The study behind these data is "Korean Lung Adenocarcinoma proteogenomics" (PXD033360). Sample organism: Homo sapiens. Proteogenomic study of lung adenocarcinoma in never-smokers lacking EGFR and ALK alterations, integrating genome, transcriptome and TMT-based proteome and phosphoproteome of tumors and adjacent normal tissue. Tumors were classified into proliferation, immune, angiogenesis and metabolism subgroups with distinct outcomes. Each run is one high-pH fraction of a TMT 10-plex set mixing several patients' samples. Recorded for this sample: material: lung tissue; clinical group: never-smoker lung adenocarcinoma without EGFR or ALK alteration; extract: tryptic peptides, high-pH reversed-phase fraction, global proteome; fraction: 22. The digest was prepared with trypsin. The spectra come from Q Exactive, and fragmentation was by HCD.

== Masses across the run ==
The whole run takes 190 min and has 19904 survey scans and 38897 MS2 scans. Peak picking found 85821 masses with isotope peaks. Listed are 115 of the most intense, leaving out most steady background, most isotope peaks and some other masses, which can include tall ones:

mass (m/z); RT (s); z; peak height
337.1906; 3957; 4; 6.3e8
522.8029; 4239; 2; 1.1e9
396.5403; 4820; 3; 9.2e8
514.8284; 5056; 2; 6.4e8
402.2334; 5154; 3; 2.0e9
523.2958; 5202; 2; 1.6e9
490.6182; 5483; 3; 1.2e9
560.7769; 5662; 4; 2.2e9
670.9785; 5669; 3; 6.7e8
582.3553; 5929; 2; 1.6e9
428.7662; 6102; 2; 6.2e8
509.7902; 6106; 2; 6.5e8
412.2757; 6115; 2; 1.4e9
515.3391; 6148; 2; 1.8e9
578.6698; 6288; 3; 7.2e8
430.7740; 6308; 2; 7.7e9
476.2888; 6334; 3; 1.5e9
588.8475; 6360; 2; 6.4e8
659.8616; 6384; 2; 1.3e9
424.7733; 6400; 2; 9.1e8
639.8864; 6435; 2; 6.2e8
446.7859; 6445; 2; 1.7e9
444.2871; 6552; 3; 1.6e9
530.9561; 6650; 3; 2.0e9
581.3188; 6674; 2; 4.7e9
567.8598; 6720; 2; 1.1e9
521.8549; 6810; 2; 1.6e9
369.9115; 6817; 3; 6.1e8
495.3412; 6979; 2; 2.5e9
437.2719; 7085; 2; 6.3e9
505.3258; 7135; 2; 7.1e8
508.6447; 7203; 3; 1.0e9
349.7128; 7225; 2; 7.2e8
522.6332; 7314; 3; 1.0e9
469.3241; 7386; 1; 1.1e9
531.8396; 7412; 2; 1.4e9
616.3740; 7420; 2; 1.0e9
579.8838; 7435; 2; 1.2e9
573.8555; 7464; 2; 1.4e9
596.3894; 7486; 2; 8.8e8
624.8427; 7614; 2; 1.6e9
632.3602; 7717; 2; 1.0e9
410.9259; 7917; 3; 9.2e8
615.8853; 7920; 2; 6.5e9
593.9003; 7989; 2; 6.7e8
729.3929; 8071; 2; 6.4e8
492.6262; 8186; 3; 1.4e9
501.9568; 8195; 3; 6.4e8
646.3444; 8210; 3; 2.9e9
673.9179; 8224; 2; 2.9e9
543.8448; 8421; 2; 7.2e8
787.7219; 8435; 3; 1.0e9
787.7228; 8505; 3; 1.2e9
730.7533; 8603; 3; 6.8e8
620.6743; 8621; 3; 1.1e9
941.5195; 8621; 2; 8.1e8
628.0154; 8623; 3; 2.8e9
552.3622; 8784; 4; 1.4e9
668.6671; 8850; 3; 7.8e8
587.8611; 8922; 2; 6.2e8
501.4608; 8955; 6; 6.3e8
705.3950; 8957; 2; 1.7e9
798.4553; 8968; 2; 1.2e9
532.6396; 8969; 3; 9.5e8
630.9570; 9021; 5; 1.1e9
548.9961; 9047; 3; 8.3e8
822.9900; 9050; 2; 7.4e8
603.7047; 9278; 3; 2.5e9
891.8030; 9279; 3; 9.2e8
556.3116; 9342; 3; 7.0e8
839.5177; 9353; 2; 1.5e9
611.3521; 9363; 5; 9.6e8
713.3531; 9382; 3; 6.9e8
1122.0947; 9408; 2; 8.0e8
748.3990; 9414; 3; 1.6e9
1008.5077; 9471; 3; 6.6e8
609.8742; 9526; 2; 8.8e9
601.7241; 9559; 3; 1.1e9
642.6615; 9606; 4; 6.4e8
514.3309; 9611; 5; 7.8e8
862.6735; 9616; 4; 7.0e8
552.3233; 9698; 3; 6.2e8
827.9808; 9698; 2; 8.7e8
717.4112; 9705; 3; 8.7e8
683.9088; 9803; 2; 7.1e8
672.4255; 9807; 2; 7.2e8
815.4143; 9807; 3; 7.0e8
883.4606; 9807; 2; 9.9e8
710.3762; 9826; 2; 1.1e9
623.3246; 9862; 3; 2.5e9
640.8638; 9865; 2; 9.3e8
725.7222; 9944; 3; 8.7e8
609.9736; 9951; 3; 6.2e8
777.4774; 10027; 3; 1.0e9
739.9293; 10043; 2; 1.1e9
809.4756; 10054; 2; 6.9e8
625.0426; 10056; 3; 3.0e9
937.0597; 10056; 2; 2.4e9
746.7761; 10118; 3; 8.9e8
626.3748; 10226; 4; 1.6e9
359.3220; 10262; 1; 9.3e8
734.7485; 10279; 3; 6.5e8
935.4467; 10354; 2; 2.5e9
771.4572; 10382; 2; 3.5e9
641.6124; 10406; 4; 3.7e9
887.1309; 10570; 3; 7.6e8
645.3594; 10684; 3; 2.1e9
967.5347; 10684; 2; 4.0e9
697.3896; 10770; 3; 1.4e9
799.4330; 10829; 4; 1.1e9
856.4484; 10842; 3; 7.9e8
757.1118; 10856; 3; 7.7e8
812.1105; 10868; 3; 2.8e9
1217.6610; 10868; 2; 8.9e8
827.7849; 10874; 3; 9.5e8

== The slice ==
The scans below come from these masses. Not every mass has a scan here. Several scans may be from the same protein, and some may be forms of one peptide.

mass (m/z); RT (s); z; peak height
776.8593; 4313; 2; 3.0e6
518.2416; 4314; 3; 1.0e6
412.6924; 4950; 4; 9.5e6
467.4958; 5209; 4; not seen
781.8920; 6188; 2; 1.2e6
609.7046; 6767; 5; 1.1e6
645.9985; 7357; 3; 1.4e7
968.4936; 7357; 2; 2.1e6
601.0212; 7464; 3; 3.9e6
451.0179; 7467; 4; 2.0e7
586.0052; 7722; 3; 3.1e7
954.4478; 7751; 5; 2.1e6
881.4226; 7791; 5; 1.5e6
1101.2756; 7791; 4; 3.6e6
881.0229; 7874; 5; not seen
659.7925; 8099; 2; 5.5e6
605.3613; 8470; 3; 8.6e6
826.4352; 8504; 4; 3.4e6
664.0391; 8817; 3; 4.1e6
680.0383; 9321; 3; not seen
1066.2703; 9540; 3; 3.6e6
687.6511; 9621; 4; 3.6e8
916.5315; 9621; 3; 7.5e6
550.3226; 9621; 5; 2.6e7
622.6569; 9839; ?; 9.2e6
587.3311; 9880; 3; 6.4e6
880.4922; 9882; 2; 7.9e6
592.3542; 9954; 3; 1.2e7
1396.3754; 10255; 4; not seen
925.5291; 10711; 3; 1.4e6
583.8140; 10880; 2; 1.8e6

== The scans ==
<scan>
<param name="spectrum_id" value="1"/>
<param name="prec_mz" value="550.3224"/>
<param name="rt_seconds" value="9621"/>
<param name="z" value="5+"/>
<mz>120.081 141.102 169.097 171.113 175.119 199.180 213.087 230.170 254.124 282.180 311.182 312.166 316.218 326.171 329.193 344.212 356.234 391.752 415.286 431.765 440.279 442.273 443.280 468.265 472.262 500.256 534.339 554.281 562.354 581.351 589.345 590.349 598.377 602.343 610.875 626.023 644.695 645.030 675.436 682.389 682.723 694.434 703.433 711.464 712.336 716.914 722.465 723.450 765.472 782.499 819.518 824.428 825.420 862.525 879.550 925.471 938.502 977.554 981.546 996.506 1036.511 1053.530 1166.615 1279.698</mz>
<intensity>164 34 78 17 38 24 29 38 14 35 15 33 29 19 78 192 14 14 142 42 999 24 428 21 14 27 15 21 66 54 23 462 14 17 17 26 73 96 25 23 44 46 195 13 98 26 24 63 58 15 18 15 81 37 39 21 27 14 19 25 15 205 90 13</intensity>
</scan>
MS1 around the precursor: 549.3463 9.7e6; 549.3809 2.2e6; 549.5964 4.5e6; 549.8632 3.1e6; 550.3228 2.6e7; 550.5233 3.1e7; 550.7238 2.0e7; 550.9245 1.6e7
First choice: [+229.1629]-NVFIIGATNRPDIIDPAILRPGR
Match confidence: very high
Protein: Transitional endoplasmic reticulum ATPase (VCP, P55072)
Assigned peaks:
| m/z | ion |
|---|---|
| 440.279 | y8 2+ |
| 590.349 | b3 |
| 443.280 | b2 |
| 703.433 | b4 |
| 344.212 | b1 |
| 120.081 | F immonium |
| 415.286 | a2 |
| 645.030 | y18 3+ 13C |
| 329.193 | y3 |
| 169.097 | int. PA |
| 644.695 | y18 3+ |
| 562.354 | a3 |
| 765.472 | y7-NH3 |
| 581.351 | y5-NH3 |
| 694.434 | y6-NH3 |
| 682.723 | y19 3+ 13C |
| 431.765 | y8-NH3 2+ |
| 879.550 | y8 |
| 230.170 | cleaved tag |
| 175.119 | y1 |
| 862.525 | y8-NH3 |
| 282.180 | int. PAI |
| 141.102 | int. PA-CO |
| 312.166 | y3-NH3 |
| 316.218 | a1 |
| 213.087 | int. PD |
| 716.914 | y13 2+ |
| 675.436 | a4 |
| 682.389 | y19 3+ |
| 554.281 | int. PDIID |
| 468.265 | y4-NH3 |
| 326.171 | int. PDI |
| 610.875 | y11 2+ |
| 171.113 | int. IG |
| 782.499 | y7 |
| 311.182 | y3-H2O |
| 598.377 | y5 |
| 391.752 | y7 2+ |
| 977.554 | y9-NH3 |
| 356.234 | y6 2+ |
| 711.464 | y6 |

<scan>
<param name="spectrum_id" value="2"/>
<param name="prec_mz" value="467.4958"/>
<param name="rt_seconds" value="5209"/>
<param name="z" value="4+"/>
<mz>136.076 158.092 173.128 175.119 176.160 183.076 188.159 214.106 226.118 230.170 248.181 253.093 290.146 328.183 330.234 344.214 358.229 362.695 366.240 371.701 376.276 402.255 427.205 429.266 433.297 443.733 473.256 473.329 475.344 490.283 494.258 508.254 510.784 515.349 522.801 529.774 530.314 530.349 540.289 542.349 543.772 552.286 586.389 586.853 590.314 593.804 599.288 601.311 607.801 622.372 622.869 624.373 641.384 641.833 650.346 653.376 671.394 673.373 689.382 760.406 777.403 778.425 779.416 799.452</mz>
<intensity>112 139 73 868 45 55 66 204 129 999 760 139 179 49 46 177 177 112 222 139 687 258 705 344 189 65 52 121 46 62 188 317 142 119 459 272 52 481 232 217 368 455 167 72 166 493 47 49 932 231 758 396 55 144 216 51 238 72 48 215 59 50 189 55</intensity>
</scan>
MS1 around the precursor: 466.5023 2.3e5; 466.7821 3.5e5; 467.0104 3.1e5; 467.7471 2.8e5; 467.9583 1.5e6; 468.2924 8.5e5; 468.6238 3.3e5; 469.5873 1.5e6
First choice: [+229.1629]-NEQEREAQLIHDR
Match confidence: very high
Protein: Solute carrier family 12 member 7 (SLC12A7, Q9Y666)
Assigned peaks:
| m/z | ion |
|---|---|
| 230.170 | cleaved tag |
| 607.801 | b8 2+ |
| 175.119 | y1 |
| 427.205 | y3 |
| 543.772 | b7 2+ |
| 508.254 | b6 2+ |
| 540.289 | y4 |
| 214.106 | y3 2+ |
| 290.146 | y2 |
| 344.214 | b1 |
| 158.092 | y1-NH3 |
| 443.733 | b5 2+ |
| 473.256 | b2 |
| 653.376 | y5 |
| 601.311 | b3 |
| 599.288 | b8-NH3 2+ |

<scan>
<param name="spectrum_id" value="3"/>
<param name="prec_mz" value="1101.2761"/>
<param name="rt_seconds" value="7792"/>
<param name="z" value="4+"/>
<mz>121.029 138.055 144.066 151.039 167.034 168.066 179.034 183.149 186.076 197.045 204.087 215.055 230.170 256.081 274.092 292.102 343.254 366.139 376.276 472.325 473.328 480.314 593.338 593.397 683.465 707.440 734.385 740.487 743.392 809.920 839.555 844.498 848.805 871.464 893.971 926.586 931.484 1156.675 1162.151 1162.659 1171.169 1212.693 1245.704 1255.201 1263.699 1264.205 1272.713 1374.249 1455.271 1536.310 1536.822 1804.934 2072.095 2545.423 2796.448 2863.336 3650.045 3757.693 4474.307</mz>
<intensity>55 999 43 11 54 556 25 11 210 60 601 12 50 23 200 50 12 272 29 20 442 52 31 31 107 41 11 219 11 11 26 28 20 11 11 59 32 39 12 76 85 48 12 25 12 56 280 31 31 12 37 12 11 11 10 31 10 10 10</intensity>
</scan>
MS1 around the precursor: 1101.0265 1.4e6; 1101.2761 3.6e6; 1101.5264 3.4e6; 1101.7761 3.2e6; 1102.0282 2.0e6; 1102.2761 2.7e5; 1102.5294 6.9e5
First choice: [+229.1629]-LHINHNNLTESVGPLPK[+229.1629], glycosylated (about 2061 Da of glycan, composition uncertain)
Match confidence: high
Protein: Lumican (LUM, P51884)
Assigned peaks:
| m/z | ion |
|---|---|
| 138.055 | HexNAc fragment oxonium |
| 204.087 | HexNAc oxonium |
| 168.066 | HexNAc-2H2O oxonium |
| 473.328 | y2 |
| 1272.713 | Y1 2+ |
| 366.139 | HexHexNAc oxonium |
| 740.487 | y5 |
| 186.076 | HexNAc-H2O oxonium |
| 683.465 | y4 |
| 1171.169 | Y0 2+ |
| 926.586 | y7 |
| 480.314 | b2 |
| 230.170 | cleaved tag |
| 144.066 | HexNAc fragment oxonium |
| 707.440 | b4 |
| 1156.675 | y9 |
| 1536.822 | Y4 2+ 13C |
| 593.397 | b3 |
| 1455.271 | Y3 2+ |
| 1374.249 | Y2 2+ |
| 593.338 | b8 2+ |
| 376.276 | y1 |
| 844.498 | b5 |
| 839.555 | y6 |
| 848.805 | Y1 3+ |
| 343.254 | b1 |
| 1536.310 | Y4 2+ |
| 743.392 | b11-NH3 2+ |

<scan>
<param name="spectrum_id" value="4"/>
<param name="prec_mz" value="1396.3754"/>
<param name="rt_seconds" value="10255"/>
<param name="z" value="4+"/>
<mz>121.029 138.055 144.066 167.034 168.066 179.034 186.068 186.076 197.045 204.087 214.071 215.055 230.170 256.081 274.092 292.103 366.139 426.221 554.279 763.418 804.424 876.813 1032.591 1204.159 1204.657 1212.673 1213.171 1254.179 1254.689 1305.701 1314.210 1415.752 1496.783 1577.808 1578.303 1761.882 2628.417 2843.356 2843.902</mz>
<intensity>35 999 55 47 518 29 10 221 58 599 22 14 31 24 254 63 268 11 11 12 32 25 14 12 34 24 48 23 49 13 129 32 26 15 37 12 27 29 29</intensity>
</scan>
First choice: [+229.1629]-LGSFEGLVNLTFIHLQHNR, glycosylated (about 3156 Da of glycan, composition uncertain), taking the precursor as the M+2 isotope peak
Match confidence: high
Protein: Lumican (LUM, P51884)
Assigned peaks:
| m/z | ion |
|---|---|
| 138.055 | HexNAc fragment oxonium |
| 204.087 | HexNAc oxonium |
| 168.066 | HexNAc-2H2O oxonium |
| 366.139 | HexHexNAc oxonium |
| 186.076 | HexNAc-H2O oxonium |
| 1314.210 | Y1 2+ |
| 144.066 | HexNAc fragment oxonium |
| 1213.171 | Y0 2+ 13C |
| 1578.303 | Y4 2+ 13C |
| 1415.752 | Y2 2+ |
| 804.424 | y6 |
| 230.170 | cleaved tag |
| 1496.783 | Y3 2+ |
| 1212.673 | Y0 2+ |
| 1577.808 | Y4 2+ |
| 1032.591 | b8 |
| 763.418 | b5 |
| 554.279 | y4 |
| 426.221 | y3 |

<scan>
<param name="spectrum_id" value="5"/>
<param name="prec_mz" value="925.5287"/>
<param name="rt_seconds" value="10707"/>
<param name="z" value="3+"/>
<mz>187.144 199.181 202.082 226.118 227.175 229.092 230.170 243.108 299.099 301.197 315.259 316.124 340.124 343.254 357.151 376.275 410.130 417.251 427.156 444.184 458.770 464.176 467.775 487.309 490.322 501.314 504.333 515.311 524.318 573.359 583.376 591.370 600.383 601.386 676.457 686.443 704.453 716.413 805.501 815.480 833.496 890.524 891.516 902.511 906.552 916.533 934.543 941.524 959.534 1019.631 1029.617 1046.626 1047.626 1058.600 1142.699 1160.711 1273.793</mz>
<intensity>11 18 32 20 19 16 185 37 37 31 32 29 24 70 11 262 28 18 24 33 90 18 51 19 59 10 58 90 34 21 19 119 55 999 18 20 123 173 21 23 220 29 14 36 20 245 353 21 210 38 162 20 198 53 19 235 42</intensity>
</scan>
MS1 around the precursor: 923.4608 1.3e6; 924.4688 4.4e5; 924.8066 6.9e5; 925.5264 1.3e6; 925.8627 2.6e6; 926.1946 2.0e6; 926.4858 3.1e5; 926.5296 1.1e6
First choice: [+229.1629]-IFTLETILISNNQVGSVDPQK[+229.1629]
Match confidence: very high
Protein: Leucine-rich repeat-containing protein 40 (LRRC40, Q9H9A6)
Assigned peaks:
| m/z | ion |
|---|---|
| 601.386 | y3 |
| 934.543 | b6 |
| 376.275 | y1 |
| 916.533 | b6-H2O |
| 1160.711 | b8 |
| 833.496 | b5 |
| 959.534 | y7 |
| 1047.626 | b7 |
| 230.170 | cleaved tag |
| 716.413 | y4 |
| 1029.617 | b7-H2O |
| 704.453 | b4 |
| 591.370 | b3 |
| 343.254 | b1 |
| 490.322 | b2 |
| 504.333 | y2 |
| 1058.600 | y8 |
| 1273.793 | b9 |
| 1019.631 | a7 |
| 243.108 | int. NQ |
| 902.511 | y6 |
| 444.184 | int. SNNQ |
| 315.259 | a1 |
| 202.082 | int. SN |
| 301.197 | y3 2+ |
| 316.124 | int. SNN |
| 815.480 | y5 |
| 941.524 | y7-H2O |
| 573.359 | b3-H2O |
| 805.501 | a5 |
| 686.443 | b4-H2O |
| 226.118 | int. PQ |
| 906.552 | a6 |
| 583.376 | y3-H2O |
| 487.309 | y2-NH3 |
| 1142.699 | b8-H2O |
| 227.175 | int. IL |
| 199.181 | int. IL-CO |
| 676.457 | a4 |
| 229.092 | int. NN |
| 357.151 | int. NNQ |

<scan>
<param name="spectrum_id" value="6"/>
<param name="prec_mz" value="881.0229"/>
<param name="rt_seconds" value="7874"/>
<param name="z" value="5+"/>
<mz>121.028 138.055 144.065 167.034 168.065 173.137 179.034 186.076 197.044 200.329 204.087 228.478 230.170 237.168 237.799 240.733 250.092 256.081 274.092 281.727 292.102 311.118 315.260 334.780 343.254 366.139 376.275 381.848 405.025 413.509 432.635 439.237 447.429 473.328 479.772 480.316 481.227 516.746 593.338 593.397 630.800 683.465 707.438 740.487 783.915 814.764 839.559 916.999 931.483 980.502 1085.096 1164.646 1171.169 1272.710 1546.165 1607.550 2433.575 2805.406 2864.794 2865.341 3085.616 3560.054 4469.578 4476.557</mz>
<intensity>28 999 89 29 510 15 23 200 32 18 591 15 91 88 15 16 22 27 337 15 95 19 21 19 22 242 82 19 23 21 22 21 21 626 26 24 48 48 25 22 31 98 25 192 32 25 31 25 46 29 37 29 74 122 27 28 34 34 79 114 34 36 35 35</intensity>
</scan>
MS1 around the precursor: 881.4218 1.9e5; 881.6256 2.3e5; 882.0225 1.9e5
First choice: [+229.1629]-LHINHNNLTESVGPLPK[+229.1629] carrying about 2060 Da of N-glycan of unsettled composition
Match confidence: high
Protein: Lumican (LUM, P51884)
Assigned peaks:
| m/z | ion |
|---|---|
| 138.055 | HexNAc fragment oxonium |
| 473.328 | y2 |
| 204.087 | HexNAc oxonium |
| 168.065 | HexNAc-2H2O oxonium |
| 274.092 | NeuAc-H2O oxonium |
| 366.139 | HexHexNAc oxonium |
| 186.076 | HexNAc-H2O oxonium |
| 740.487 | y5 |
| 1272.710 | Y1 2+ |
| 683.465 | y4 |
| 292.102 | NeuAc oxonium |
| 230.170 | cleaved tag |
| 144.065 | HexNAc fragment oxonium |
| 237.168 | y2 2+ |
| 376.275 | y1 |
| 1171.169 | Y0 2+ |
| 839.559 | y6 |
| 479.772 | b6 2+ |
| 707.438 | b4 |
| 593.338 | b8 2+ |
| 480.316 | b2 |
| 593.397 | b3 |
| 343.254 | b1 |
| 315.260 | a1 |

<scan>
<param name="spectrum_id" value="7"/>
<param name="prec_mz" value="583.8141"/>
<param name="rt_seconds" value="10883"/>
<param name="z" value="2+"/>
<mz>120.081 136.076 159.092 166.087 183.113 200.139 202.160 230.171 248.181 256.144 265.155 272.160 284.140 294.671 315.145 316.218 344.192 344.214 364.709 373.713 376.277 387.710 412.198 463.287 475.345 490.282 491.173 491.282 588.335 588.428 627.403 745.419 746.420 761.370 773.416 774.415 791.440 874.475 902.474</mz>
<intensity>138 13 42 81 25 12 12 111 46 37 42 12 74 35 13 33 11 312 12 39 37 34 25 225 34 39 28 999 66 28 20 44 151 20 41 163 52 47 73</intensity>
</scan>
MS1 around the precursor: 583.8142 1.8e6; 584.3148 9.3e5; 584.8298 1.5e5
First choice: [+229.1629]-NFPWQVF
Match confidence: very high
Protein: Complement C1s subcomponent (C1S, P09871) (or a close relative)
Assigned peaks:
| m/z | ion |
|---|---|
| 491.282 | b2 |
| 344.214 | b1 |
| 463.287 | a2 |
| 774.415 | b4 |
| 746.420 | a4 |
| 120.081 | F immonium |
| 230.171 | cleaved tag |
| 166.087 | y1 |
| 284.140 | int. PW |
| 902.474 | b5 |
| 588.335 | b3 |
| 874.475 | a5 |
| 265.155 | y2 |
| 159.092 | W immonium |
| 256.144 | int. PW-CO |
| 316.218 | a1 |
| 412.198 | int. PWQ |
| 315.145 | int. WQ |

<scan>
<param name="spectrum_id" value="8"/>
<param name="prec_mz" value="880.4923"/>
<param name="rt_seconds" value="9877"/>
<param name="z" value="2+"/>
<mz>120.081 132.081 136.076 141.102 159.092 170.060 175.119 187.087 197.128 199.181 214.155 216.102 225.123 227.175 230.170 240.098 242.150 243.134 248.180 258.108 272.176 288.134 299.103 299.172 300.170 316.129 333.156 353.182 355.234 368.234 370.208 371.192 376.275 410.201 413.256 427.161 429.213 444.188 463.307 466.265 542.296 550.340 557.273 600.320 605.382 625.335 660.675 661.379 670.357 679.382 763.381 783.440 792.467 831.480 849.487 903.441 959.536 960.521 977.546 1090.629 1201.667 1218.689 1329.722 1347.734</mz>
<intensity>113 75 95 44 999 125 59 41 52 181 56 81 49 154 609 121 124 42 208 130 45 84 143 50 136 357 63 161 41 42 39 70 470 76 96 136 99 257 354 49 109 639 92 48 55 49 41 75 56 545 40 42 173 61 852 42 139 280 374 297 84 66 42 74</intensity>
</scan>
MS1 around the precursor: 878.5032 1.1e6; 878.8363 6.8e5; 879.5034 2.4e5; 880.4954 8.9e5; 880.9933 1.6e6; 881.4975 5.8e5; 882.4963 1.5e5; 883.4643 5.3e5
First choice: LLWEQLQGLESSK[+229.1629]
Match confidence: very high
Protein: GRIP1-associated protein 1 (GRIPAP1, Q4V328)
Assigned peaks:
| m/z | ion |
|---|---|
| 159.092 | W immonium |
| 849.487 | y6 |
| 550.340 | y3 |
| 230.170 | cleaved tag |
| 679.382 | y4 |
| 376.275 | y1 |
| 977.546 | y7 |
| 316.129 | int. WE |
| 463.307 | y2 |
| 1090.629 | y8 |
| 960.521 | y7-NH3 |
| 444.188 | int. WEQ |
| 199.181 | a2 |
| 792.467 | y5 |
| 353.182 | int. EQL-H2O |
| 227.175 | b2 |
| 959.536 | y7-H2O |
| 300.170 | int. LW |
| 258.108 | int. EQ |
| 242.150 | int. QL |
| 240.098 | int. EQ-H2O |
| 542.296 | b4 |
| 429.213 | int. LWE |
| 413.256 | b3 |
| 557.273 | int. LWEQ |
| 288.134 | int. WE-CO |
| 1201.667 | y9-NH3 |
| 1347.734 | y10 |
| 371.192 | int. EQL |
| 1218.689 | y9 |
| 831.480 | y6-H2O |
| 214.155 | int. QL-CO |
| 670.357 | b5 |
| 299.172 | int. LQG |
| 225.123 | int. LE-H2O |
| 272.176 | int. LW-CO |
| 243.134 | int. LE |
| 783.440 | b6 |
| 1329.722 | y10-H2O |
| 370.208 | int. QLQ |

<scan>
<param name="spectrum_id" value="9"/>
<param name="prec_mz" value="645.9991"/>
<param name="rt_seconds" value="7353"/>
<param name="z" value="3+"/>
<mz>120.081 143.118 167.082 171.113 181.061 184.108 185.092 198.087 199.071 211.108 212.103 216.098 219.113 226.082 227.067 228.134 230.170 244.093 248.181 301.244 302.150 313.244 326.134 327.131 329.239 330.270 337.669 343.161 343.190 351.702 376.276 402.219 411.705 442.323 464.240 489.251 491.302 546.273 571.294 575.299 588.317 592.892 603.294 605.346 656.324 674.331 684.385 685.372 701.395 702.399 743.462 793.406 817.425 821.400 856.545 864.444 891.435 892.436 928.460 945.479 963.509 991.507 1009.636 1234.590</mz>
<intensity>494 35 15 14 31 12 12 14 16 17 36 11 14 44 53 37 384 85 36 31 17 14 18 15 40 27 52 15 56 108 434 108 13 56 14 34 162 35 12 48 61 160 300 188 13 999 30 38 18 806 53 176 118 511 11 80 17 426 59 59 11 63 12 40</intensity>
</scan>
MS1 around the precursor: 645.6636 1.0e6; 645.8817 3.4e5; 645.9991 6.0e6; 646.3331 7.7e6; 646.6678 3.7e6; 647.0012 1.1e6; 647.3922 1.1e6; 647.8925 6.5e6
First choice: [+229.1629]-GDSGGAFAVQDPNDK[+229.1629]
Match confidence: very high
Protein: Complement C1s subcomponent (C1S, P09871)
Assigned peaks:
| m/z | ion |
|---|---|
| 674.331 | b6 |
| 702.399 | y4 |
| 821.400 | b7 |
| 120.081 | F immonium |
| 376.276 | y1 |
| 892.436 | b8 |
| 230.170 | cleaved tag |
| 603.294 | b5 |
| 605.346 | y3 |
| 793.406 | a7 |
| 491.302 | y2 |
| 817.425 | y5 |
| 351.702 | y4 2+ |
| 402.219 | b2 |
| 244.093 | int. QD |
| 864.444 | a8 |
| 991.507 | b9 |
| 588.317 | y3-NH3 |
| 928.460 | y6-NH3 |
| 945.479 | y6 |
| 343.190 | y4-NH3 2+ |
| 575.299 | a5 |
| 1234.590 | b11 |
| 685.372 | y4-NH3 |
| 228.134 | int. VQ |
| 212.103 | int. PN |
| 546.273 | b4 |
| 143.118 | int. AV-CO |
| 489.251 | b3 |
| 684.385 | y4-H2O |
| 327.131 | int. DPN |
| 343.161 | int. VQD |
| 171.113 | int. AV |
| 219.113 | int. AF |
| 464.240 | y6-H2O 2+ |
| 656.324 | b6-H2O |
| 184.108 | int. PN-CO |
| 216.098 | int. QD-CO |
| 963.509 | a9 |

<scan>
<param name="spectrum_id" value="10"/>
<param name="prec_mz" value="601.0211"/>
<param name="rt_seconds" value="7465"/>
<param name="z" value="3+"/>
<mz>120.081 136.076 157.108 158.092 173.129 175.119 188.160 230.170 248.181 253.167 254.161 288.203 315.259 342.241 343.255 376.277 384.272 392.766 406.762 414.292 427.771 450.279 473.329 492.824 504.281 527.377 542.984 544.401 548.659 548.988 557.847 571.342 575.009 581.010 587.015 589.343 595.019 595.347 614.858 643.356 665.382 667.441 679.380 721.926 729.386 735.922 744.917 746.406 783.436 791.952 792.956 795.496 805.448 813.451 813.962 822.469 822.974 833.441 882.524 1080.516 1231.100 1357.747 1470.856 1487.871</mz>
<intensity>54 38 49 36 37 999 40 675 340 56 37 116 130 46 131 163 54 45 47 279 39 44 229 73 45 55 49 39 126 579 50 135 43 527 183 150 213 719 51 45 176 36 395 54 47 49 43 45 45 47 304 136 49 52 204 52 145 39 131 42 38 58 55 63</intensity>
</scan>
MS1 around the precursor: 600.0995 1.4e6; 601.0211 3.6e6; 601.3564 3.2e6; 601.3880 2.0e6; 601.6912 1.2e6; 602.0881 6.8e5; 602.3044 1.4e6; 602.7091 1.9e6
First choice: [+229.1629]-LAIRESIESEIRR
Match confidence: very high
Protein: Transitional endoplasmic reticulum ATPase (VCP, P55072)
Assigned peaks:
| m/z | ion |
|---|---|
| 175.119 | y1 |
| 595.347 | precursor-NH3 3+ |
| 230.170 | cleaved tag |
| 679.380 | b10 2+ |
| 414.292 | b2 |
| 595.019 | precursor-H2O 3+ |
| 795.496 | b5-NH3 |
| 571.342 | b8 2+ |
| 343.255 | b1 |
| 882.524 | b6-NH3 |
| 315.259 | a1 |
| 1357.747 | b10 |
| 527.377 | b3 |
| 614.858 | b9 2+ |
| 157.108 | y1-H2O |
| 735.922 | b11 2+ |
| 406.762 | b5 2+ |
| 342.241 | b4 2+ |
| 643.356 | y5-NH3 |
| 450.279 | b6 2+ |
| 158.092 | y1-NH3 |

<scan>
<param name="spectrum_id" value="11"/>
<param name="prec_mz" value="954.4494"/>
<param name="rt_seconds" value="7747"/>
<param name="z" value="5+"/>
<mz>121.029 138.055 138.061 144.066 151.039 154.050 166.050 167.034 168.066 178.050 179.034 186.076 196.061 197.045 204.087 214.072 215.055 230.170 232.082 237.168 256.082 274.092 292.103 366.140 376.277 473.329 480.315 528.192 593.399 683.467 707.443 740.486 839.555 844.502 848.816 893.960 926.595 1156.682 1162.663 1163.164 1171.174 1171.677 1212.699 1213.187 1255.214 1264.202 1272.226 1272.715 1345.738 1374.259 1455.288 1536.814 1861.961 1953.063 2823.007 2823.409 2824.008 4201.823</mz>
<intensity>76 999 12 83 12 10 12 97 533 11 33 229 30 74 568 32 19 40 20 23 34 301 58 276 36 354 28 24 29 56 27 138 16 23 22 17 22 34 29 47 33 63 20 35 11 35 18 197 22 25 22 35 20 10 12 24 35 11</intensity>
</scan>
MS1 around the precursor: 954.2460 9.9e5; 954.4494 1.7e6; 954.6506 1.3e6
First choice: [+229.1629]-LHINHNN[+2424.8671]LTESVGPLPK[+229.1629] at M+2
Match confidence: high
Protein: Lumican (LUM, P51884)
Assigned peaks:
| m/z | ion |
|---|---|
| 138.055 | HexNAc fragment oxonium |
| 204.087 | HexNAc oxonium |
| 168.066 | HexNAc-2H2O oxonium |
| 473.329 | y2 |
| 274.092 | NeuAc-H2O oxonium |
| 366.140 | HexHexNAc oxonium |
| 186.076 | HexNAc-H2O oxonium |
| 1272.715 | Y1 2+ |
| 740.486 | y5 |
| 144.066 | HexNAc fragment oxonium |
| 1171.677 | Y0 2+ 13C |
| 292.103 | NeuAc oxonium |
| 683.467 | y4 |
| 230.170 | cleaved tag |
| 376.277 | y1 |
| 1156.682 | y9 |
| 1171.174 | Y0 2+ |
| 593.399 | b3 |
| 480.315 | b2 |
| 707.443 | b4 |
| 1374.259 | Y2 2+ |
| 528.192 | Hex2HexNAc oxonium |
| 844.502 | b5 |
| 237.168 | y2 2+ |
| 1455.288 | Y3 2+ |
| 1345.738 | Y1+Fuc 2+ |
| 848.816 | Y1 3+ |
| 926.595 | y7 |
| 839.555 | y6 |

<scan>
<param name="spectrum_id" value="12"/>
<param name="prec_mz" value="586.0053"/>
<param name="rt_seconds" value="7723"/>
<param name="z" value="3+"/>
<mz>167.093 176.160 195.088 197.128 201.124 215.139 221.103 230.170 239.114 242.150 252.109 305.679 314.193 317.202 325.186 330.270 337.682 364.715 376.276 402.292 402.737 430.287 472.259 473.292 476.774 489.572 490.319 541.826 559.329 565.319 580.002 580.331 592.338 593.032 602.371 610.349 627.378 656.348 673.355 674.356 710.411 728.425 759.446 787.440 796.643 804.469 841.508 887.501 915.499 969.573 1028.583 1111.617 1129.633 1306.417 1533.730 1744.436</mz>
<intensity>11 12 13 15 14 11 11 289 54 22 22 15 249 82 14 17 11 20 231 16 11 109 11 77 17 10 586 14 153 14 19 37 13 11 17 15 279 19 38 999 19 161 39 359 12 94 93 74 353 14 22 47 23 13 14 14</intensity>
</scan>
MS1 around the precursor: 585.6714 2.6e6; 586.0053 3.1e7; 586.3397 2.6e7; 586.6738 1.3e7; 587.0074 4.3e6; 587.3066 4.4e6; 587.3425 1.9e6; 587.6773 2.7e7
First choice: [+229.1629]-SLEDLQLTHNK[+229.1629]
Match confidence: very high
Protein: Lumican (LUM, P51884)
Assigned peaks:
| m/z | ion |
|---|---|
| 674.356 | b4 |
| 490.319 | y2 |
| 787.440 | b5 |
| 915.499 | b6 |
| 230.170 | cleaved tag |
| 627.378 | y3 |
| 314.193 | y3 2+ |
| 376.276 | y1 |
| 728.425 | y4 |
| 559.329 | b3 |
| 430.287 | b2 |
| 841.508 | y5 |
| 317.202 | b1 |
| 473.292 | y2-NH3 |
| 887.501 | a6 |
| 239.114 | int. TH |
| 1111.617 | b8-H2O |
| 759.446 | a5 |
| 580.331 | precursor-NH3 3+ |
| 1129.633 | b8 |
| 252.109 | int. HN |
| 1028.583 | b7 |
| 242.150 | int. LQ |
| 364.715 | y4 2+ |
| 710.411 | y4-H2O |
| 656.348 | b4-H2O |
| 580.002 | precursor-H2O 3+ |
| 476.774 | y6-NH3 2+ |
| 402.292 | a2 |
| 197.128 | int. LT-H2O |
| 610.349 | y3-NH3 |
| 305.679 | y3-NH3 2+ |
| 541.826 | y7 2+ |
| 969.573 | y6 |
| 221.103 | int. TH-H2O |
| 215.139 | int. LT |

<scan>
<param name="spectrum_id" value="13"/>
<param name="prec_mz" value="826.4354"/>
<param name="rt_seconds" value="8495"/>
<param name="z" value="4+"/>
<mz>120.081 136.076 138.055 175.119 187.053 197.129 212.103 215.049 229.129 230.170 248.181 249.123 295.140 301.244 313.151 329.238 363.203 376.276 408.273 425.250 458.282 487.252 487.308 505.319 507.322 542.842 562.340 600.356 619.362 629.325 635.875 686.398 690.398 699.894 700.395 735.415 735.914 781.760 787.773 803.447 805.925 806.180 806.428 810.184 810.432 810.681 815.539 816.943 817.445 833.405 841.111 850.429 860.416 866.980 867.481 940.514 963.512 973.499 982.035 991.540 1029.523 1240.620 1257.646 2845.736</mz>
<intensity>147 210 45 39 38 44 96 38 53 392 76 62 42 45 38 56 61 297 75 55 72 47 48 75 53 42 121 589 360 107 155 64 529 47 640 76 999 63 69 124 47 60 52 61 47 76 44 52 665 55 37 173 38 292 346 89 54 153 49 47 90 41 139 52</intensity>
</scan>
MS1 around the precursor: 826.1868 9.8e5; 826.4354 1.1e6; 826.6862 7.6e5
First choice: [+229.1629]-VEK[+229.1629]PTADAEAYVFTPNM[+15.9949]IC[+57.0215]AGGEK[+229.1629] at M+1
Match confidence: moderate
Other possibilities: [+229.1629]-VEK[+229.1629]PTADAEAYVFTP[+15.9949]NMIC[+57.0215]AGGEK[+229.1629] at M+1 [very low]
Protein: Complement C1s subcomponent (C1S, P09871)
Assigned peaks for the leading candidate:
| m/z | ion |
|---|---|
| 735.914 | b10 2+ |
| 817.445 | b11 2+ |
| 700.395 | b9 2+ |
| 600.356 | b7 2+ |
| 690.398 | y5 |
| 230.170 | cleaved tag |
| 619.362 | y4 |
| 867.481 | b12 2+ 13C |
| 376.276 | y1 |
| 866.980 | b12 2+ |
| 136.076 | Y immonium |
| 850.429 | y6 |
| 635.875 | b8 2+ |
| 120.081 | F immonium |
| 1257.646 | y10-CH4SO |
| 562.340 | y3 |
| 212.103 | int. PN |
| 940.514 | b13 2+ |
| 810.681 | precursor-CH4SO 4+ 13C2 |
| 408.273 | b3 2+ |
| 505.319 | y2 |
| 458.282 | b2 |
| 249.123 | int. FT |
| 810.184 | precursor-CH4SO 4+ |
| 329.238 | b1 |
| 833.405 | y6-NH3 |
| 963.512 | y7 |
| 507.322 | b5 2+ |
| 982.035 | b14-H2O 2+ |
| 487.308 | y2-H2O |
| 810.432 | precursor-CH4SO 4+ 13C |
| 301.244 | a1 |
| 815.539 | b3 |
| 542.842 | b6 2+ |
| 295.140 | int. TPN-H2O |
| 313.151 | int. TPN |

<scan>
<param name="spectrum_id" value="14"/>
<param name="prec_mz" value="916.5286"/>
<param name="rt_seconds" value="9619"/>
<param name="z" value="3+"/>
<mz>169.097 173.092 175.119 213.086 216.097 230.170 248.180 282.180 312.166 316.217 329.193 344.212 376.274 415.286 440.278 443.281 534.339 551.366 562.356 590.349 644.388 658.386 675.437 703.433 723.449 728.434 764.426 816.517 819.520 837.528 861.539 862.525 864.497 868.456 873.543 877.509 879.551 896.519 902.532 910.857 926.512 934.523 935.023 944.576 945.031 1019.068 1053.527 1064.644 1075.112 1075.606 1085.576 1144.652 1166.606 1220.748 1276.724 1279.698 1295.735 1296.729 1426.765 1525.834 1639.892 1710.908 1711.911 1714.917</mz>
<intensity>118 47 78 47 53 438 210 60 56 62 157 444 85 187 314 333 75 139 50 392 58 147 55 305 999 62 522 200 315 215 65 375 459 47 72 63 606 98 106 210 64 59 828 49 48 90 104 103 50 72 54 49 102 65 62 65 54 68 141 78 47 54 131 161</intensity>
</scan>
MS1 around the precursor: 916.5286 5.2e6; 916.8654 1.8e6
The same neutral mass as scan 1, at another charge and at about the same time. The peaks in common include scan 1's b1, b2, b3, b4, y1, y3, y8 and y8 2+.
First choice: [+229.1629]-NVFIIGATNRPDIIDPAILRPGR
Match confidence: high
Protein: Transitional endoplasmic reticulum ATPase (VCP, P55072)
Assigned peaks:
| m/z | ion |
|---|---|
| 935.023 | b15 2+ |
| 879.551 | y8 |
| 764.426 | b12 2+ |
| 344.212 | b1 |
| 230.170 | cleaved tag |
| 590.349 | b3 |
| 862.525 | y8-NH3 |
| 443.281 | b2 |
| 440.278 | y8 2+ |
| 703.433 | b4 |
| 910.857 | precursor-NH3 3+ |
| 816.517 | b5 |
| 415.286 | a2 |
| 329.193 | y3 |
| 658.386 | b10 2+ |
| 551.366 | int. PAILR |
| 169.097 | int. PA |
| 1019.068 | b17 2+ |
| 175.119 | y1 |
| 873.543 | b6 |
| 1075.606 | b18 2+ |
| 1220.748 | y11 |
| 926.512 | b15-NH3 2+ |
| 877.509 | b14 2+ |
| 316.217 | a1 |
| 282.180 | int. PAI |
| 312.166 | y3-NH3 |
| 675.437 | a4 |
| 216.097 | int. TN |
| 562.356 | a3 |
| 944.576 | b7 |
| 1144.652 | y21-NH3 2+ |
| 173.092 | int. AT |
| 213.086 | int. PD |

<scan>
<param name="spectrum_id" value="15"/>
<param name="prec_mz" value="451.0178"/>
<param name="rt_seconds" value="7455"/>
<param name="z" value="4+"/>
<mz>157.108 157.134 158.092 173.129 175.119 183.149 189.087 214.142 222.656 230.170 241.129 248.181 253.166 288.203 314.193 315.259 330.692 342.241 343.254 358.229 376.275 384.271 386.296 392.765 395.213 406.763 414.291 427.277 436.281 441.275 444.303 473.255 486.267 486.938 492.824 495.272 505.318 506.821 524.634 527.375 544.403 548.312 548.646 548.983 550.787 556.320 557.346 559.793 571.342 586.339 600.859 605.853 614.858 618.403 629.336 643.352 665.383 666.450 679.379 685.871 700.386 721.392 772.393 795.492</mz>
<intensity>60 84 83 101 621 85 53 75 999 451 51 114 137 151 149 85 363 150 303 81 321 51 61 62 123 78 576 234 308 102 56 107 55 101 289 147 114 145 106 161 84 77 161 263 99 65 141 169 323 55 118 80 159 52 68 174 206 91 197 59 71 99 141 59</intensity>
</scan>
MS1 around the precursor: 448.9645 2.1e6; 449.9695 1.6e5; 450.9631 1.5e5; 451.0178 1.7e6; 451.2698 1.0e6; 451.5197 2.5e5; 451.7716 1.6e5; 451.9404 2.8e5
Same neutral mass as scan 10, in a different charge state and at about the same time. Shared peaks include scan 10's b2, b3, b4 2+, b5 2+, b8 2+, b9 2+, b10 2+ and y1.
First choice: [+229.1629]-LAIRESIESEIRR
Match confidence: very high
Protein: Transitional endoplasmic reticulum ATPase (VCP, P55072)
Assigned peaks:
| m/z | ion |
|---|---|
| 222.656 | y3 2+ |
| 175.119 | y1 |
| 414.291 | b2 |
| 230.170 | cleaved tag |
| 330.692 | y5 2+ |
| 571.342 | b8 2+ |
| 343.254 | b1 |
| 427.277 | y3-NH3 |
| 679.379 | b10 2+ |
| 643.352 | y5-NH3 |
| 559.793 | y9 2+ |
| 527.375 | b3 |
| 614.858 | b9 2+ |
| 342.241 | b4 2+ |
| 314.193 | y2-NH3 |
| 495.272 | y8 2+ |
| 506.821 | b7 2+ |
| 772.393 | y6-NH3 |
| 395.213 | y6 2+ |
| 441.275 | b6-H2O 2+ |
| 486.938 | y12 3+ |
| 721.392 | y12-NH3 2+ |
| 550.787 | y9-H2O 2+ |
| 666.450 | b4-NH3 |
| 315.259 | a1 |
| 158.092 | y1-NH3 |
| 605.853 | b9-H2O 2+ |
| 406.763 | b5 2+ |
| 214.142 | y3-NH3 2+ |
| 629.336 | y10-NH3 2+ |
| 556.320 | y4-NH3 |
| 386.296 | a2 |
| 157.108 | y1-H2O |
| 685.871 | y11-NH3 2+ |
| 795.492 | b5-NH3 |
| 444.303 | y3 |
| 486.267 | y8-H2O 2+ |

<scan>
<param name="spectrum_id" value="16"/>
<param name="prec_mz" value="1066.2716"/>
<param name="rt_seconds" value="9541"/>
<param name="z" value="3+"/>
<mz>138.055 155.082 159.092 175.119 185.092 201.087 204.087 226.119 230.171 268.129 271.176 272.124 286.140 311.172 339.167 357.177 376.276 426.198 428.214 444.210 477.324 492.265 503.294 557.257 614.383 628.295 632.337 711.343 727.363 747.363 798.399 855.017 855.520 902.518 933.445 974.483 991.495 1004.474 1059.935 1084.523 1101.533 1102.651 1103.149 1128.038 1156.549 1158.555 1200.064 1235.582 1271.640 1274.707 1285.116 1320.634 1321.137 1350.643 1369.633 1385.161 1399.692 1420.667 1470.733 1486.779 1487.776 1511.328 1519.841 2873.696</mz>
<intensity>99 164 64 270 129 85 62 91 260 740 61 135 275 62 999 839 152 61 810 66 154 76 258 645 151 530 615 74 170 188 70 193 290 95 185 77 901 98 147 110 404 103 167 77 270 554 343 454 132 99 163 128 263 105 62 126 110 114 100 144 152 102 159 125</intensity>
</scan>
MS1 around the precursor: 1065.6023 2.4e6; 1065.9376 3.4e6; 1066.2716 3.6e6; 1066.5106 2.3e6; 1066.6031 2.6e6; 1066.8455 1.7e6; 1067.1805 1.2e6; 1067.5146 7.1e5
First choice: [+229.1629]-FDREVDIGIPDATGRLEILQIHTK[+229.1629] at M+2
Match confidence: high
Protein: Transitional endoplasmic reticulum ATPase (VCP, P55072)
Assigned peaks:
| m/z | ion |
|---|---|
| 991.495 | b6 |
| 855.520 | y5 |
| 230.171 | cleaved tag |
| 855.017 | y13 2+ |
| 1103.149 | y18 2+ 13C |
| 477.324 | y2 |
| 376.276 | y1 |
| 1487.776 | b11 13C |
| 614.383 | y3 |
| 1059.935 | precursor-NH3 3+ |
| 1486.779 | b11 |
| 1102.651 | y18 2+ |
| 1274.707 | b9 |
| 974.483 | b6-NH3 |
| 492.265 | b2 |

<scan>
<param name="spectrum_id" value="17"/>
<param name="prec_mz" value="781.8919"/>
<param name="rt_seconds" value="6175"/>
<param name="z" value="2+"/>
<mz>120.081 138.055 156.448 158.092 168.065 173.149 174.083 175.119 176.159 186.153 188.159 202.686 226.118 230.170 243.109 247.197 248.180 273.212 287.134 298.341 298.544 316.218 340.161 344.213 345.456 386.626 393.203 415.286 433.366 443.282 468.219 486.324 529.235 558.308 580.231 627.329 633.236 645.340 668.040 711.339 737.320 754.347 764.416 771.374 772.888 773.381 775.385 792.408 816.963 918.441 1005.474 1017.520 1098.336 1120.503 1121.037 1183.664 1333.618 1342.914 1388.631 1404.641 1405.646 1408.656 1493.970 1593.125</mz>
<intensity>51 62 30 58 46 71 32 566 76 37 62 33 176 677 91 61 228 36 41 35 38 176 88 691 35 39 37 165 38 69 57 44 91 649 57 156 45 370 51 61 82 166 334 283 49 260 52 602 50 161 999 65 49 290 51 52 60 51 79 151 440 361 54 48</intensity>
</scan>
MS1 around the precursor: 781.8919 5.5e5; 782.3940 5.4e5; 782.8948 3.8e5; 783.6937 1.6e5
First choice: [+229.1629]-NVDSFPQNQER
Match confidence: very high
Protein: Solute carrier family 12 member 7 (SLC12A7, Q9Y666)
Assigned peaks:
| m/z | ion |
|---|---|
| 1005.474 | y8 |
| 344.213 | b1 |
| 230.170 | cleaved tag |
| 558.308 | b3 |
| 792.408 | b5 |
| 175.119 | y1 |
| 645.340 | b4 |
| 764.416 | a5 |
| 1120.503 | y9 |
| 771.374 | y6 |
| 773.381 | precursor-NH3 2+ |
| 316.218 | a1 |
| 226.118 | int. PQ |
| 754.347 | y6-NH3 |
| 415.286 | a2 |
| 918.441 | y7 |
| 627.329 | b4-H2O |
| 243.109 | int. QN |
| 529.235 | y4-NH3 |
| 340.161 | int. PQN |
| 443.282 | b2 |
| 1017.520 | b7 |
| 158.092 | y1-NH3 |
| 468.219 | int. PQNQ |
| 775.385 | b5-NH3 |
| 120.081 | F immonium |
| 772.888 | precursor-H2O 2+ |
| 287.134 | y2-NH3 |

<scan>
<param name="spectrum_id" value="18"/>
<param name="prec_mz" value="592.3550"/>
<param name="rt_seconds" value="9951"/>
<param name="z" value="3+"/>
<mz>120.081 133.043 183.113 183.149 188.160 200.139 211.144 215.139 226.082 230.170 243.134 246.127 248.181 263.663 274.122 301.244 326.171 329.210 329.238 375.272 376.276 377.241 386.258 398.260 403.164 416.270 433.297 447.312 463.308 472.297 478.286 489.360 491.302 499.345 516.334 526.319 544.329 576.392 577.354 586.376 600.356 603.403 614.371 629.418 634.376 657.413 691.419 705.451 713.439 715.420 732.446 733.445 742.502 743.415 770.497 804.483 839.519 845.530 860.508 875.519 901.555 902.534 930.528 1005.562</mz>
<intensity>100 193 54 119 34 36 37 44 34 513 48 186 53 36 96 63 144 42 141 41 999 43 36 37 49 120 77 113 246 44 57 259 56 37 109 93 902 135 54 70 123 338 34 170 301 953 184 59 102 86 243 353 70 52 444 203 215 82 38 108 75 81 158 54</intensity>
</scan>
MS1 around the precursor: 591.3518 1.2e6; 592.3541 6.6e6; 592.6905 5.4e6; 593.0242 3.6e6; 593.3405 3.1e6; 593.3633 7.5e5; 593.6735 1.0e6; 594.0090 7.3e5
First choice: [+229.1629]-VSQLLC[+57.0215]LENIK[+229.1629]
Match confidence: very high
Protein: ADP-ribosylation factor-like protein 6 (ARL6, Q9H0F7)
Assigned peaks:
| m/z | ion |
|---|---|
| 376.276 | y1 |
| 657.413 | b4 |
| 544.329 | b3 |
| 230.170 | cleaved tag |
| 770.497 | b5 |
| 603.403 | y3 |
| 489.360 | y2 |
| 732.446 | y4 |
| 133.043 | C(cam) immonium |
| 246.127 | int. LC[+57.0215]-CO |
| 629.418 | a4 |
| 930.528 | b6 |
| 329.238 | b1 |
| 416.270 | b2 |
| 516.334 | a3 |
| 274.122 | int. LC[+57.0215] |
| 526.319 | b3-H2O |
| 715.420 | y4-NH3 |
| 845.530 | y5 |
| 902.534 | a6 |
| 742.502 | a5 |
| 586.376 | y3-NH3 |
| 301.244 | a1 |
| 1005.562 | y6 |
| 403.164 | int. C[+57.0215]LE |
| 243.134 | int. LE |
| 215.139 | int. LE-CO |
| 398.260 | b2-H2O |

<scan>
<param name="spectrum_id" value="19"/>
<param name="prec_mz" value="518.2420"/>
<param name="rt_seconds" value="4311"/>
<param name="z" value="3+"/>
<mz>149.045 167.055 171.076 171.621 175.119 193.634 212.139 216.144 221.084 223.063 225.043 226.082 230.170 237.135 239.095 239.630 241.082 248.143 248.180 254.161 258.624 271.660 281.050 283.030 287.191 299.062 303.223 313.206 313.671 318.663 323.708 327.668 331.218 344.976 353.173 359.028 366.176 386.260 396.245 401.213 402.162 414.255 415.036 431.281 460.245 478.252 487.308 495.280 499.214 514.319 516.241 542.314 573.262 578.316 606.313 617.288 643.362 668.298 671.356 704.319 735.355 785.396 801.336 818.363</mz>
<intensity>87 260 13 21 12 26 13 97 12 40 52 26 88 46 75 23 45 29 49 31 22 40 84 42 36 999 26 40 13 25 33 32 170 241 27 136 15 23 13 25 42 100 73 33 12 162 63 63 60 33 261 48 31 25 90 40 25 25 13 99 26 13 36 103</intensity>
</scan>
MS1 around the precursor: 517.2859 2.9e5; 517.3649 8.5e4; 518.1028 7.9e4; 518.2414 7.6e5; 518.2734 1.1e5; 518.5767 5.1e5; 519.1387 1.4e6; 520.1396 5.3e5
First choice: [+229.1629]-TM[+15.9949]QENSTPRED
Match confidence: very high
Protein: Complement C1s subcomponent (C1S, P09871)
Assigned peaks:
| m/z | ion |
|---|---|
| 516.241 | y4 |
| 331.218 | b1 |
| 478.252 | b2 |
| 818.363 | y7 |
| 414.255 | b2-CH4SO |
| 704.319 | y6 |
| 606.313 | b3 |
| 230.170 | cleaved tag |
| 499.214 | y4-NH3 |
| 542.314 | b3-CH4SO |
| 402.162 | y3-NH3 |
| 617.288 | y5 |
| 801.336 | y7-NH3 |
| 735.355 | b4 |
| 303.223 | a1 |
| 578.316 | a3 |
| 258.624 | y4 2+ |
| 671.356 | b4-CH4SO |
| 785.396 | b5-CH4SO |
| 460.245 | b2-H2O |

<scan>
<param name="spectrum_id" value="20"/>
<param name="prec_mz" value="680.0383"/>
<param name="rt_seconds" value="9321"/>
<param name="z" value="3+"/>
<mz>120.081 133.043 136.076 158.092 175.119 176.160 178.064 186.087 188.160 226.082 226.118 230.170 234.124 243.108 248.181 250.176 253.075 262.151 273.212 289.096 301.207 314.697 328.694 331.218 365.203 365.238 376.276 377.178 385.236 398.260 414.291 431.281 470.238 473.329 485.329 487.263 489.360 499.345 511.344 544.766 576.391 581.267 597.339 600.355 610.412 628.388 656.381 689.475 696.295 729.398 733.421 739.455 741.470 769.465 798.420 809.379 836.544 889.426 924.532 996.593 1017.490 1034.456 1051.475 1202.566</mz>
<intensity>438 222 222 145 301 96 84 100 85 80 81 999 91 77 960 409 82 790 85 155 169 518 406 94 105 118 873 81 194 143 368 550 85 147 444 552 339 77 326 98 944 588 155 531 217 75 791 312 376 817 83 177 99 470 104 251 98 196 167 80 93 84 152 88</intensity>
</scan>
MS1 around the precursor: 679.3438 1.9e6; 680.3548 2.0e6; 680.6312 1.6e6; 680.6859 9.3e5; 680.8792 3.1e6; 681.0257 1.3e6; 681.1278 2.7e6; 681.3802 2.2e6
First choice: [+229.1629]-AIAN[+0.9840]EC[+57.0215]QANFISIK[+229.1629]
Match confidence: very high
Protein: Transitional endoplasmic reticulum ATPase (VCP, P55072)
Assigned peaks:
| m/z | ion |
|---|---|
| 230.170 | cleaved tag |
| 576.391 | y3 |
| 376.276 | y1 |
| 729.398 | b5 |
| 600.355 | b4 |
| 485.329 | b3 |
| 120.081 | F immonium |
| 414.291 | b2 |
| 489.360 | y2 |
| 689.475 | y4 |
| 133.043 | C(cam) immonium |
| 889.426 | b6 |
| 301.207 | b1 |
| 836.544 | y5 |
| 1017.490 | b7 |
| 1202.566 | b9 |
| 273.212 | a1 |

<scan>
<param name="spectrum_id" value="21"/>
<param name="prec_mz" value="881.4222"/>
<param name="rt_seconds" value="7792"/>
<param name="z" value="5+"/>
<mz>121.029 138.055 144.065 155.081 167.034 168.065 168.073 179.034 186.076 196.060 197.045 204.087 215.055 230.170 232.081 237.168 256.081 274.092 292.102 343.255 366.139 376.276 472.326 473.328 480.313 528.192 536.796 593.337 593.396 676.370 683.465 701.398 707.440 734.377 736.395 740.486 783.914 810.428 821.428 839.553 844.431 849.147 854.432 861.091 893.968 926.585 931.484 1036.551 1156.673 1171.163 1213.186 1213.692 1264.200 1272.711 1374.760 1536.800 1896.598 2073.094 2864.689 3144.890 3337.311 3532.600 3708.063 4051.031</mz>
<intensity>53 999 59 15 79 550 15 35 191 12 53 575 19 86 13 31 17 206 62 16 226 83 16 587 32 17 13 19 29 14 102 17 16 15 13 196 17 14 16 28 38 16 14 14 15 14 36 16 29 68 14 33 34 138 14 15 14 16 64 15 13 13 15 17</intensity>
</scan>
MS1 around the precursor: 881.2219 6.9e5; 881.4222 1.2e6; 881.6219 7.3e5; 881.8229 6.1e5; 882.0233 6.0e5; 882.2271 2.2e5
First choice: [+229.1629]-LHINHNNLTESVGPLPK[+229.1629] plus an N-glycan near 2061 Da; its composition is open, taking the precursor as the M+1 isotope peak
Match confidence: high
Protein: Lumican (LUM, P51884)
Assigned peaks:
| m/z | ion |
|---|---|
| 138.055 | HexNAc fragment oxonium |
| 473.328 | y2 |
| 204.087 | HexNAc oxonium |
| 168.065 | HexNAc-2H2O oxonium |
| 366.139 | HexHexNAc oxonium |
| 740.486 | y5 |
| 186.076 | HexNAc-H2O oxonium |
| 1272.711 | Y1 2+ |
| 683.465 | y4 |
| 230.170 | cleaved tag |
| 376.276 | y1 |
| 1171.163 | Y0 2+ |
| 144.065 | HexNAc fragment oxonium |
| 480.313 | b2 |
| 237.168 | y2 2+ |
| 1156.673 | y9 |
| 593.396 | b3 |
| 839.553 | y6 |
| 593.337 | b8 2+ |
| 528.192 | Hex2HexNAc oxonium |
| 821.428 | b13-NH3 2+ |
| 343.255 | b1 |
| 707.440 | b4 |
| 155.081 | int. GP |
| 926.585 | y7 |
| 536.796 | b7 2+ |

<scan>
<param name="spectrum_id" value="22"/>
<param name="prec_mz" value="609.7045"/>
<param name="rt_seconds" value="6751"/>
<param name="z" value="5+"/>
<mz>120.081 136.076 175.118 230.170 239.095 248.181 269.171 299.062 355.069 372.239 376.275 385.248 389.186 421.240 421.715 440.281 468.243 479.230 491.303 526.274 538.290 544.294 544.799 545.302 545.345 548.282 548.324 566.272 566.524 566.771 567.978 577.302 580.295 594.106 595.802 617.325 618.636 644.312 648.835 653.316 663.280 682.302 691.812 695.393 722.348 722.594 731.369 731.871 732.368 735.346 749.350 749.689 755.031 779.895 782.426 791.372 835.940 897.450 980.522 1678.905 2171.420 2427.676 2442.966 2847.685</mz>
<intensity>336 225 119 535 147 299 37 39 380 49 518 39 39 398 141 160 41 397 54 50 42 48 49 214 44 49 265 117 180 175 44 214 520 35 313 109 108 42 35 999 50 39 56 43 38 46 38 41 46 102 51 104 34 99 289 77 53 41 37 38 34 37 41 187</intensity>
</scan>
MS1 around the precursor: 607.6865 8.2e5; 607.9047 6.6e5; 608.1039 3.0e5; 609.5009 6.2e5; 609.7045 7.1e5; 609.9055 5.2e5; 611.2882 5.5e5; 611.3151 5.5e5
First choice: [+229.1629]-ARPATDSFDDYPPRRGDDSFGDK[+229.1629] at M+1
Match confidence: high
Protein: Eukaryotic translation initiation factor 4B (EIF4B, P23588)
Assigned peaks:
| m/z | ion |
|---|---|
| 653.316 | b10 2+ |
| 230.170 | cleaved tag |
| 580.295 | y13 3+ |
| 376.275 | y1 |
| 421.240 | b6 2+ |
| 120.081 | F immonium |
| 595.802 | b9 2+ |
| 782.426 | y5 |
| 548.324 | y3 |
| 136.076 | Y immonium |
| 440.281 | b2-NH3 |
| 618.636 | y14 3+ |
| 779.895 | y12-NH3 2+ |
| 491.303 | y2 |
| 732.368 | y11-NH3 2+ 13C2 |
| 695.393 | y4 |
| 644.312 | b10-H2O 2+ |
| 538.290 | b8 2+ |
| 731.871 | y11-NH3 2+ 13C |
| 897.450 | y6 |
| 731.369 | y11-NH3 2+ |
| 269.171 | b3-NH3 2+ |

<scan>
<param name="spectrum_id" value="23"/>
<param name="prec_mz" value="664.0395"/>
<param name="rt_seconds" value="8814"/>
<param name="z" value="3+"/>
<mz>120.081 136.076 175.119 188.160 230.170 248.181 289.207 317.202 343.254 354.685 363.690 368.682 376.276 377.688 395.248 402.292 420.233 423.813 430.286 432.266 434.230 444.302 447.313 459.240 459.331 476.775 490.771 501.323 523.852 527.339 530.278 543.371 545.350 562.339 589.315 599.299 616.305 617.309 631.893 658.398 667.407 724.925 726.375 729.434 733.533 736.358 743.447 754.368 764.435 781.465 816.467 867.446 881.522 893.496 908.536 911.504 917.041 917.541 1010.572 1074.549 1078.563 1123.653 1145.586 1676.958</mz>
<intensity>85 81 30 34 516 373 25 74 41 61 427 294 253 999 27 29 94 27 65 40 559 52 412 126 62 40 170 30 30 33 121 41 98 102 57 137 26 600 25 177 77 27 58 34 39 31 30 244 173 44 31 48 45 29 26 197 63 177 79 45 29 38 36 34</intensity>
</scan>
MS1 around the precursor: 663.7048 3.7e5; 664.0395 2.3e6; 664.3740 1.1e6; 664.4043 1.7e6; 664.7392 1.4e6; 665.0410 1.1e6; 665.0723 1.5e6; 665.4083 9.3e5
First choice: [+229.1629]-NDASHLLVFTTDAK[+229.1629]
Match confidence: very high
Protein: Integrin beta-3 (ITGB3, P05106)
Assigned peaks:
| m/z | ion |
|---|---|
| 377.688 | b5 2+ |
| 617.309 | b4 |
| 434.230 | b6 2+ |
| 230.170 | cleaved tag |
| 447.313 | y2 |
| 368.682 | b5-H2O 2+ |
| 376.276 | y1 |
| 754.368 | b5 |
| 911.504 | y6 |
| 764.435 | y5 |
| 490.771 | b7 2+ |
| 599.299 | b4-H2O |
| 459.240 | b2 |
| 530.278 | b3 |
| 562.339 | y3 |
| 120.081 | F immonium |
| 1010.572 | y7 |
| 430.286 | y2-NH3 |
| 726.375 | a5 |
| 589.315 | a4 |
| 867.446 | b6 |
| 1123.653 | y8 |
| 736.358 | b5-H2O |
| 893.496 | y6-H2O |
Another precursor seems to contribute: [+229.1629]-SLLDASEEAIK[+229.1629]K[+229.1629] [z=3] - b3 543.371, b4 658.398, b5 729.434, y2 733.533, b6 816.467, b8 1074.549, b9 1145.586

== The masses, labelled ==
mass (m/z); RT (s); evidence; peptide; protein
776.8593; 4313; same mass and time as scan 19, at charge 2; [+229.1629]-TM[+15.9949]QENSTPRED; C1S
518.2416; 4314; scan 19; [+229.1629]-TM[+15.9949]QENSTPRED; C1S
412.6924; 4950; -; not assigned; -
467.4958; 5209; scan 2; [+229.1629]-NEQEREAQLIHDR; SLC12A7
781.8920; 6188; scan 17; [+229.1629]-NVDSFPQNQER; SLC12A7
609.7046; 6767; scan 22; [+229.1629]-ARPATDSFDDYPPRRGDDSFGDK[+229.1629] at M+1; EIF4B
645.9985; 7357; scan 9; [+229.1629]-GDSGGAFAVQDPNDK[+229.1629]; C1S
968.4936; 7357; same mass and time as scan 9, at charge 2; [+229.1629]-GDSGGAFAVQDPNDK[+229.1629]; C1S
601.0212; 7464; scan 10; [+229.1629]-LAIRESIESEIRR; VCP
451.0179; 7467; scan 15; [+229.1629]-LAIRESIESEIRR; VCP
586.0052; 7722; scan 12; [+229.1629]-SLEDLQLTHNK[+229.1629]; LUM
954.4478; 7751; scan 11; [+229.1629]-LHINHNN[+2424.8671]LTESVGPLPK[+229.1629] at M+2; LUM
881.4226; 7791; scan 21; [+229.1629]-LHINHNNLTESVGPLPK[+229.1629] carrying about 2061 Da of N-glycan of unsettled composition, taking the precursor as the M+1 isotope peak; LUM
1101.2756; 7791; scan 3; [+229.1629]-LHINHNNLTESVGPLPK[+229.1629] carrying about 2061 Da of N-glycan of unsettled composition; LUM
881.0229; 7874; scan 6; [+229.1629]-LHINHNNLTESVGPLPK[+229.1629], glycosylated (about 2060 Da of glycan, composition uncertain); LUM
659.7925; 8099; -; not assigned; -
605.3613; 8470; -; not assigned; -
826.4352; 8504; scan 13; [+229.1629]-VEK[+229.1629]PTADAEAYVFTPNM[+15.9949]IC[+57.0215]AGGEK[+229.1629] at M+1 (site uncertain); C1S
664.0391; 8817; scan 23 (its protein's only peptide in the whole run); [+229.1629]-NDASHLLVFTTDAK[+229.1629]; ITGB3 (rests on one peptide)
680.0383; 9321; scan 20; [+229.1629]-AIAN[+0.9840]EC[+57.0215]QANFISIK[+229.1629]; VCP
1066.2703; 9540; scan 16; [+229.1629]-FDREVDIGIPDATGRLEILQIHTK[+229.1629] at M+2; VCP
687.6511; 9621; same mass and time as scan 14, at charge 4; [+229.1629]-NVFIIGATNRPDIIDPAILRPGR; VCP
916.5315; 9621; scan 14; [+229.1629]-NVFIIGATNRPDIIDPAILRPGR; VCP
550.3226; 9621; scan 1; [+229.1629]-NVFIIGATNRPDIIDPAILRPGR; VCP
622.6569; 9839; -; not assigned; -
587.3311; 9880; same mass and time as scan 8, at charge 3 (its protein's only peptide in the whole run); LLWEQLQGLESSK[+229.1629]; GRIPAP1 (rests on one peptide)
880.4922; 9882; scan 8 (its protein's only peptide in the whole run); LLWEQLQGLESSK[+229.1629]; GRIPAP1 (rests on one peptide)
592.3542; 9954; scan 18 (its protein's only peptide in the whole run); [+229.1629]-VSQLLC[+57.0215]LENIK[+229.1629]; ARL6 (rests on one peptide)
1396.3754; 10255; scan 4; [+229.1629]-LGSFEGLVNLTFIHLQHNR carrying about 3156 Da of N-glycan of unsettled composition, taking the precursor as the M+2 isotope peak; LUM
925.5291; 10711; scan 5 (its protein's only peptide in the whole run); [+229.1629]-IFTLETILISNNQVGSVDPQK[+229.1629]; LRRC40 (rests on one peptide)
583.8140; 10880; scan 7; [+229.1629]-NFPWQVF; C1S (or a close relative)

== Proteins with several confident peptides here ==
- Scans 1, 10, 14, 15, 16 and 20: 4 peptides of Transitional endoplasmic reticulum ATPase (VCP, P55072). These scans cover residues 363-386, 530-543, 616-638 and 697-709 of its 806 residues.
- Scans 2 and 17: 2 peptides of Solute carrier family 12 member 7 (SLC12A7, Q9Y666). These scans cover residues 830-840 and 944-956 of its 1083 residues.
- Scans 3, 4, 6, 11, 12 and 21: 3 peptides of Lumican (LUM, P51884). These scans cover residues 121-148 and 152-170 of its 338 residues.
- Scans 7, 9, 13 and 19: 4 peptides of Complement C1s subcomponent (C1S, P09871). These scans cover residues 448-454, 600-623, 630-644 and 678-688 of its 688 residues. 1 of the peptides could also come from a close relative.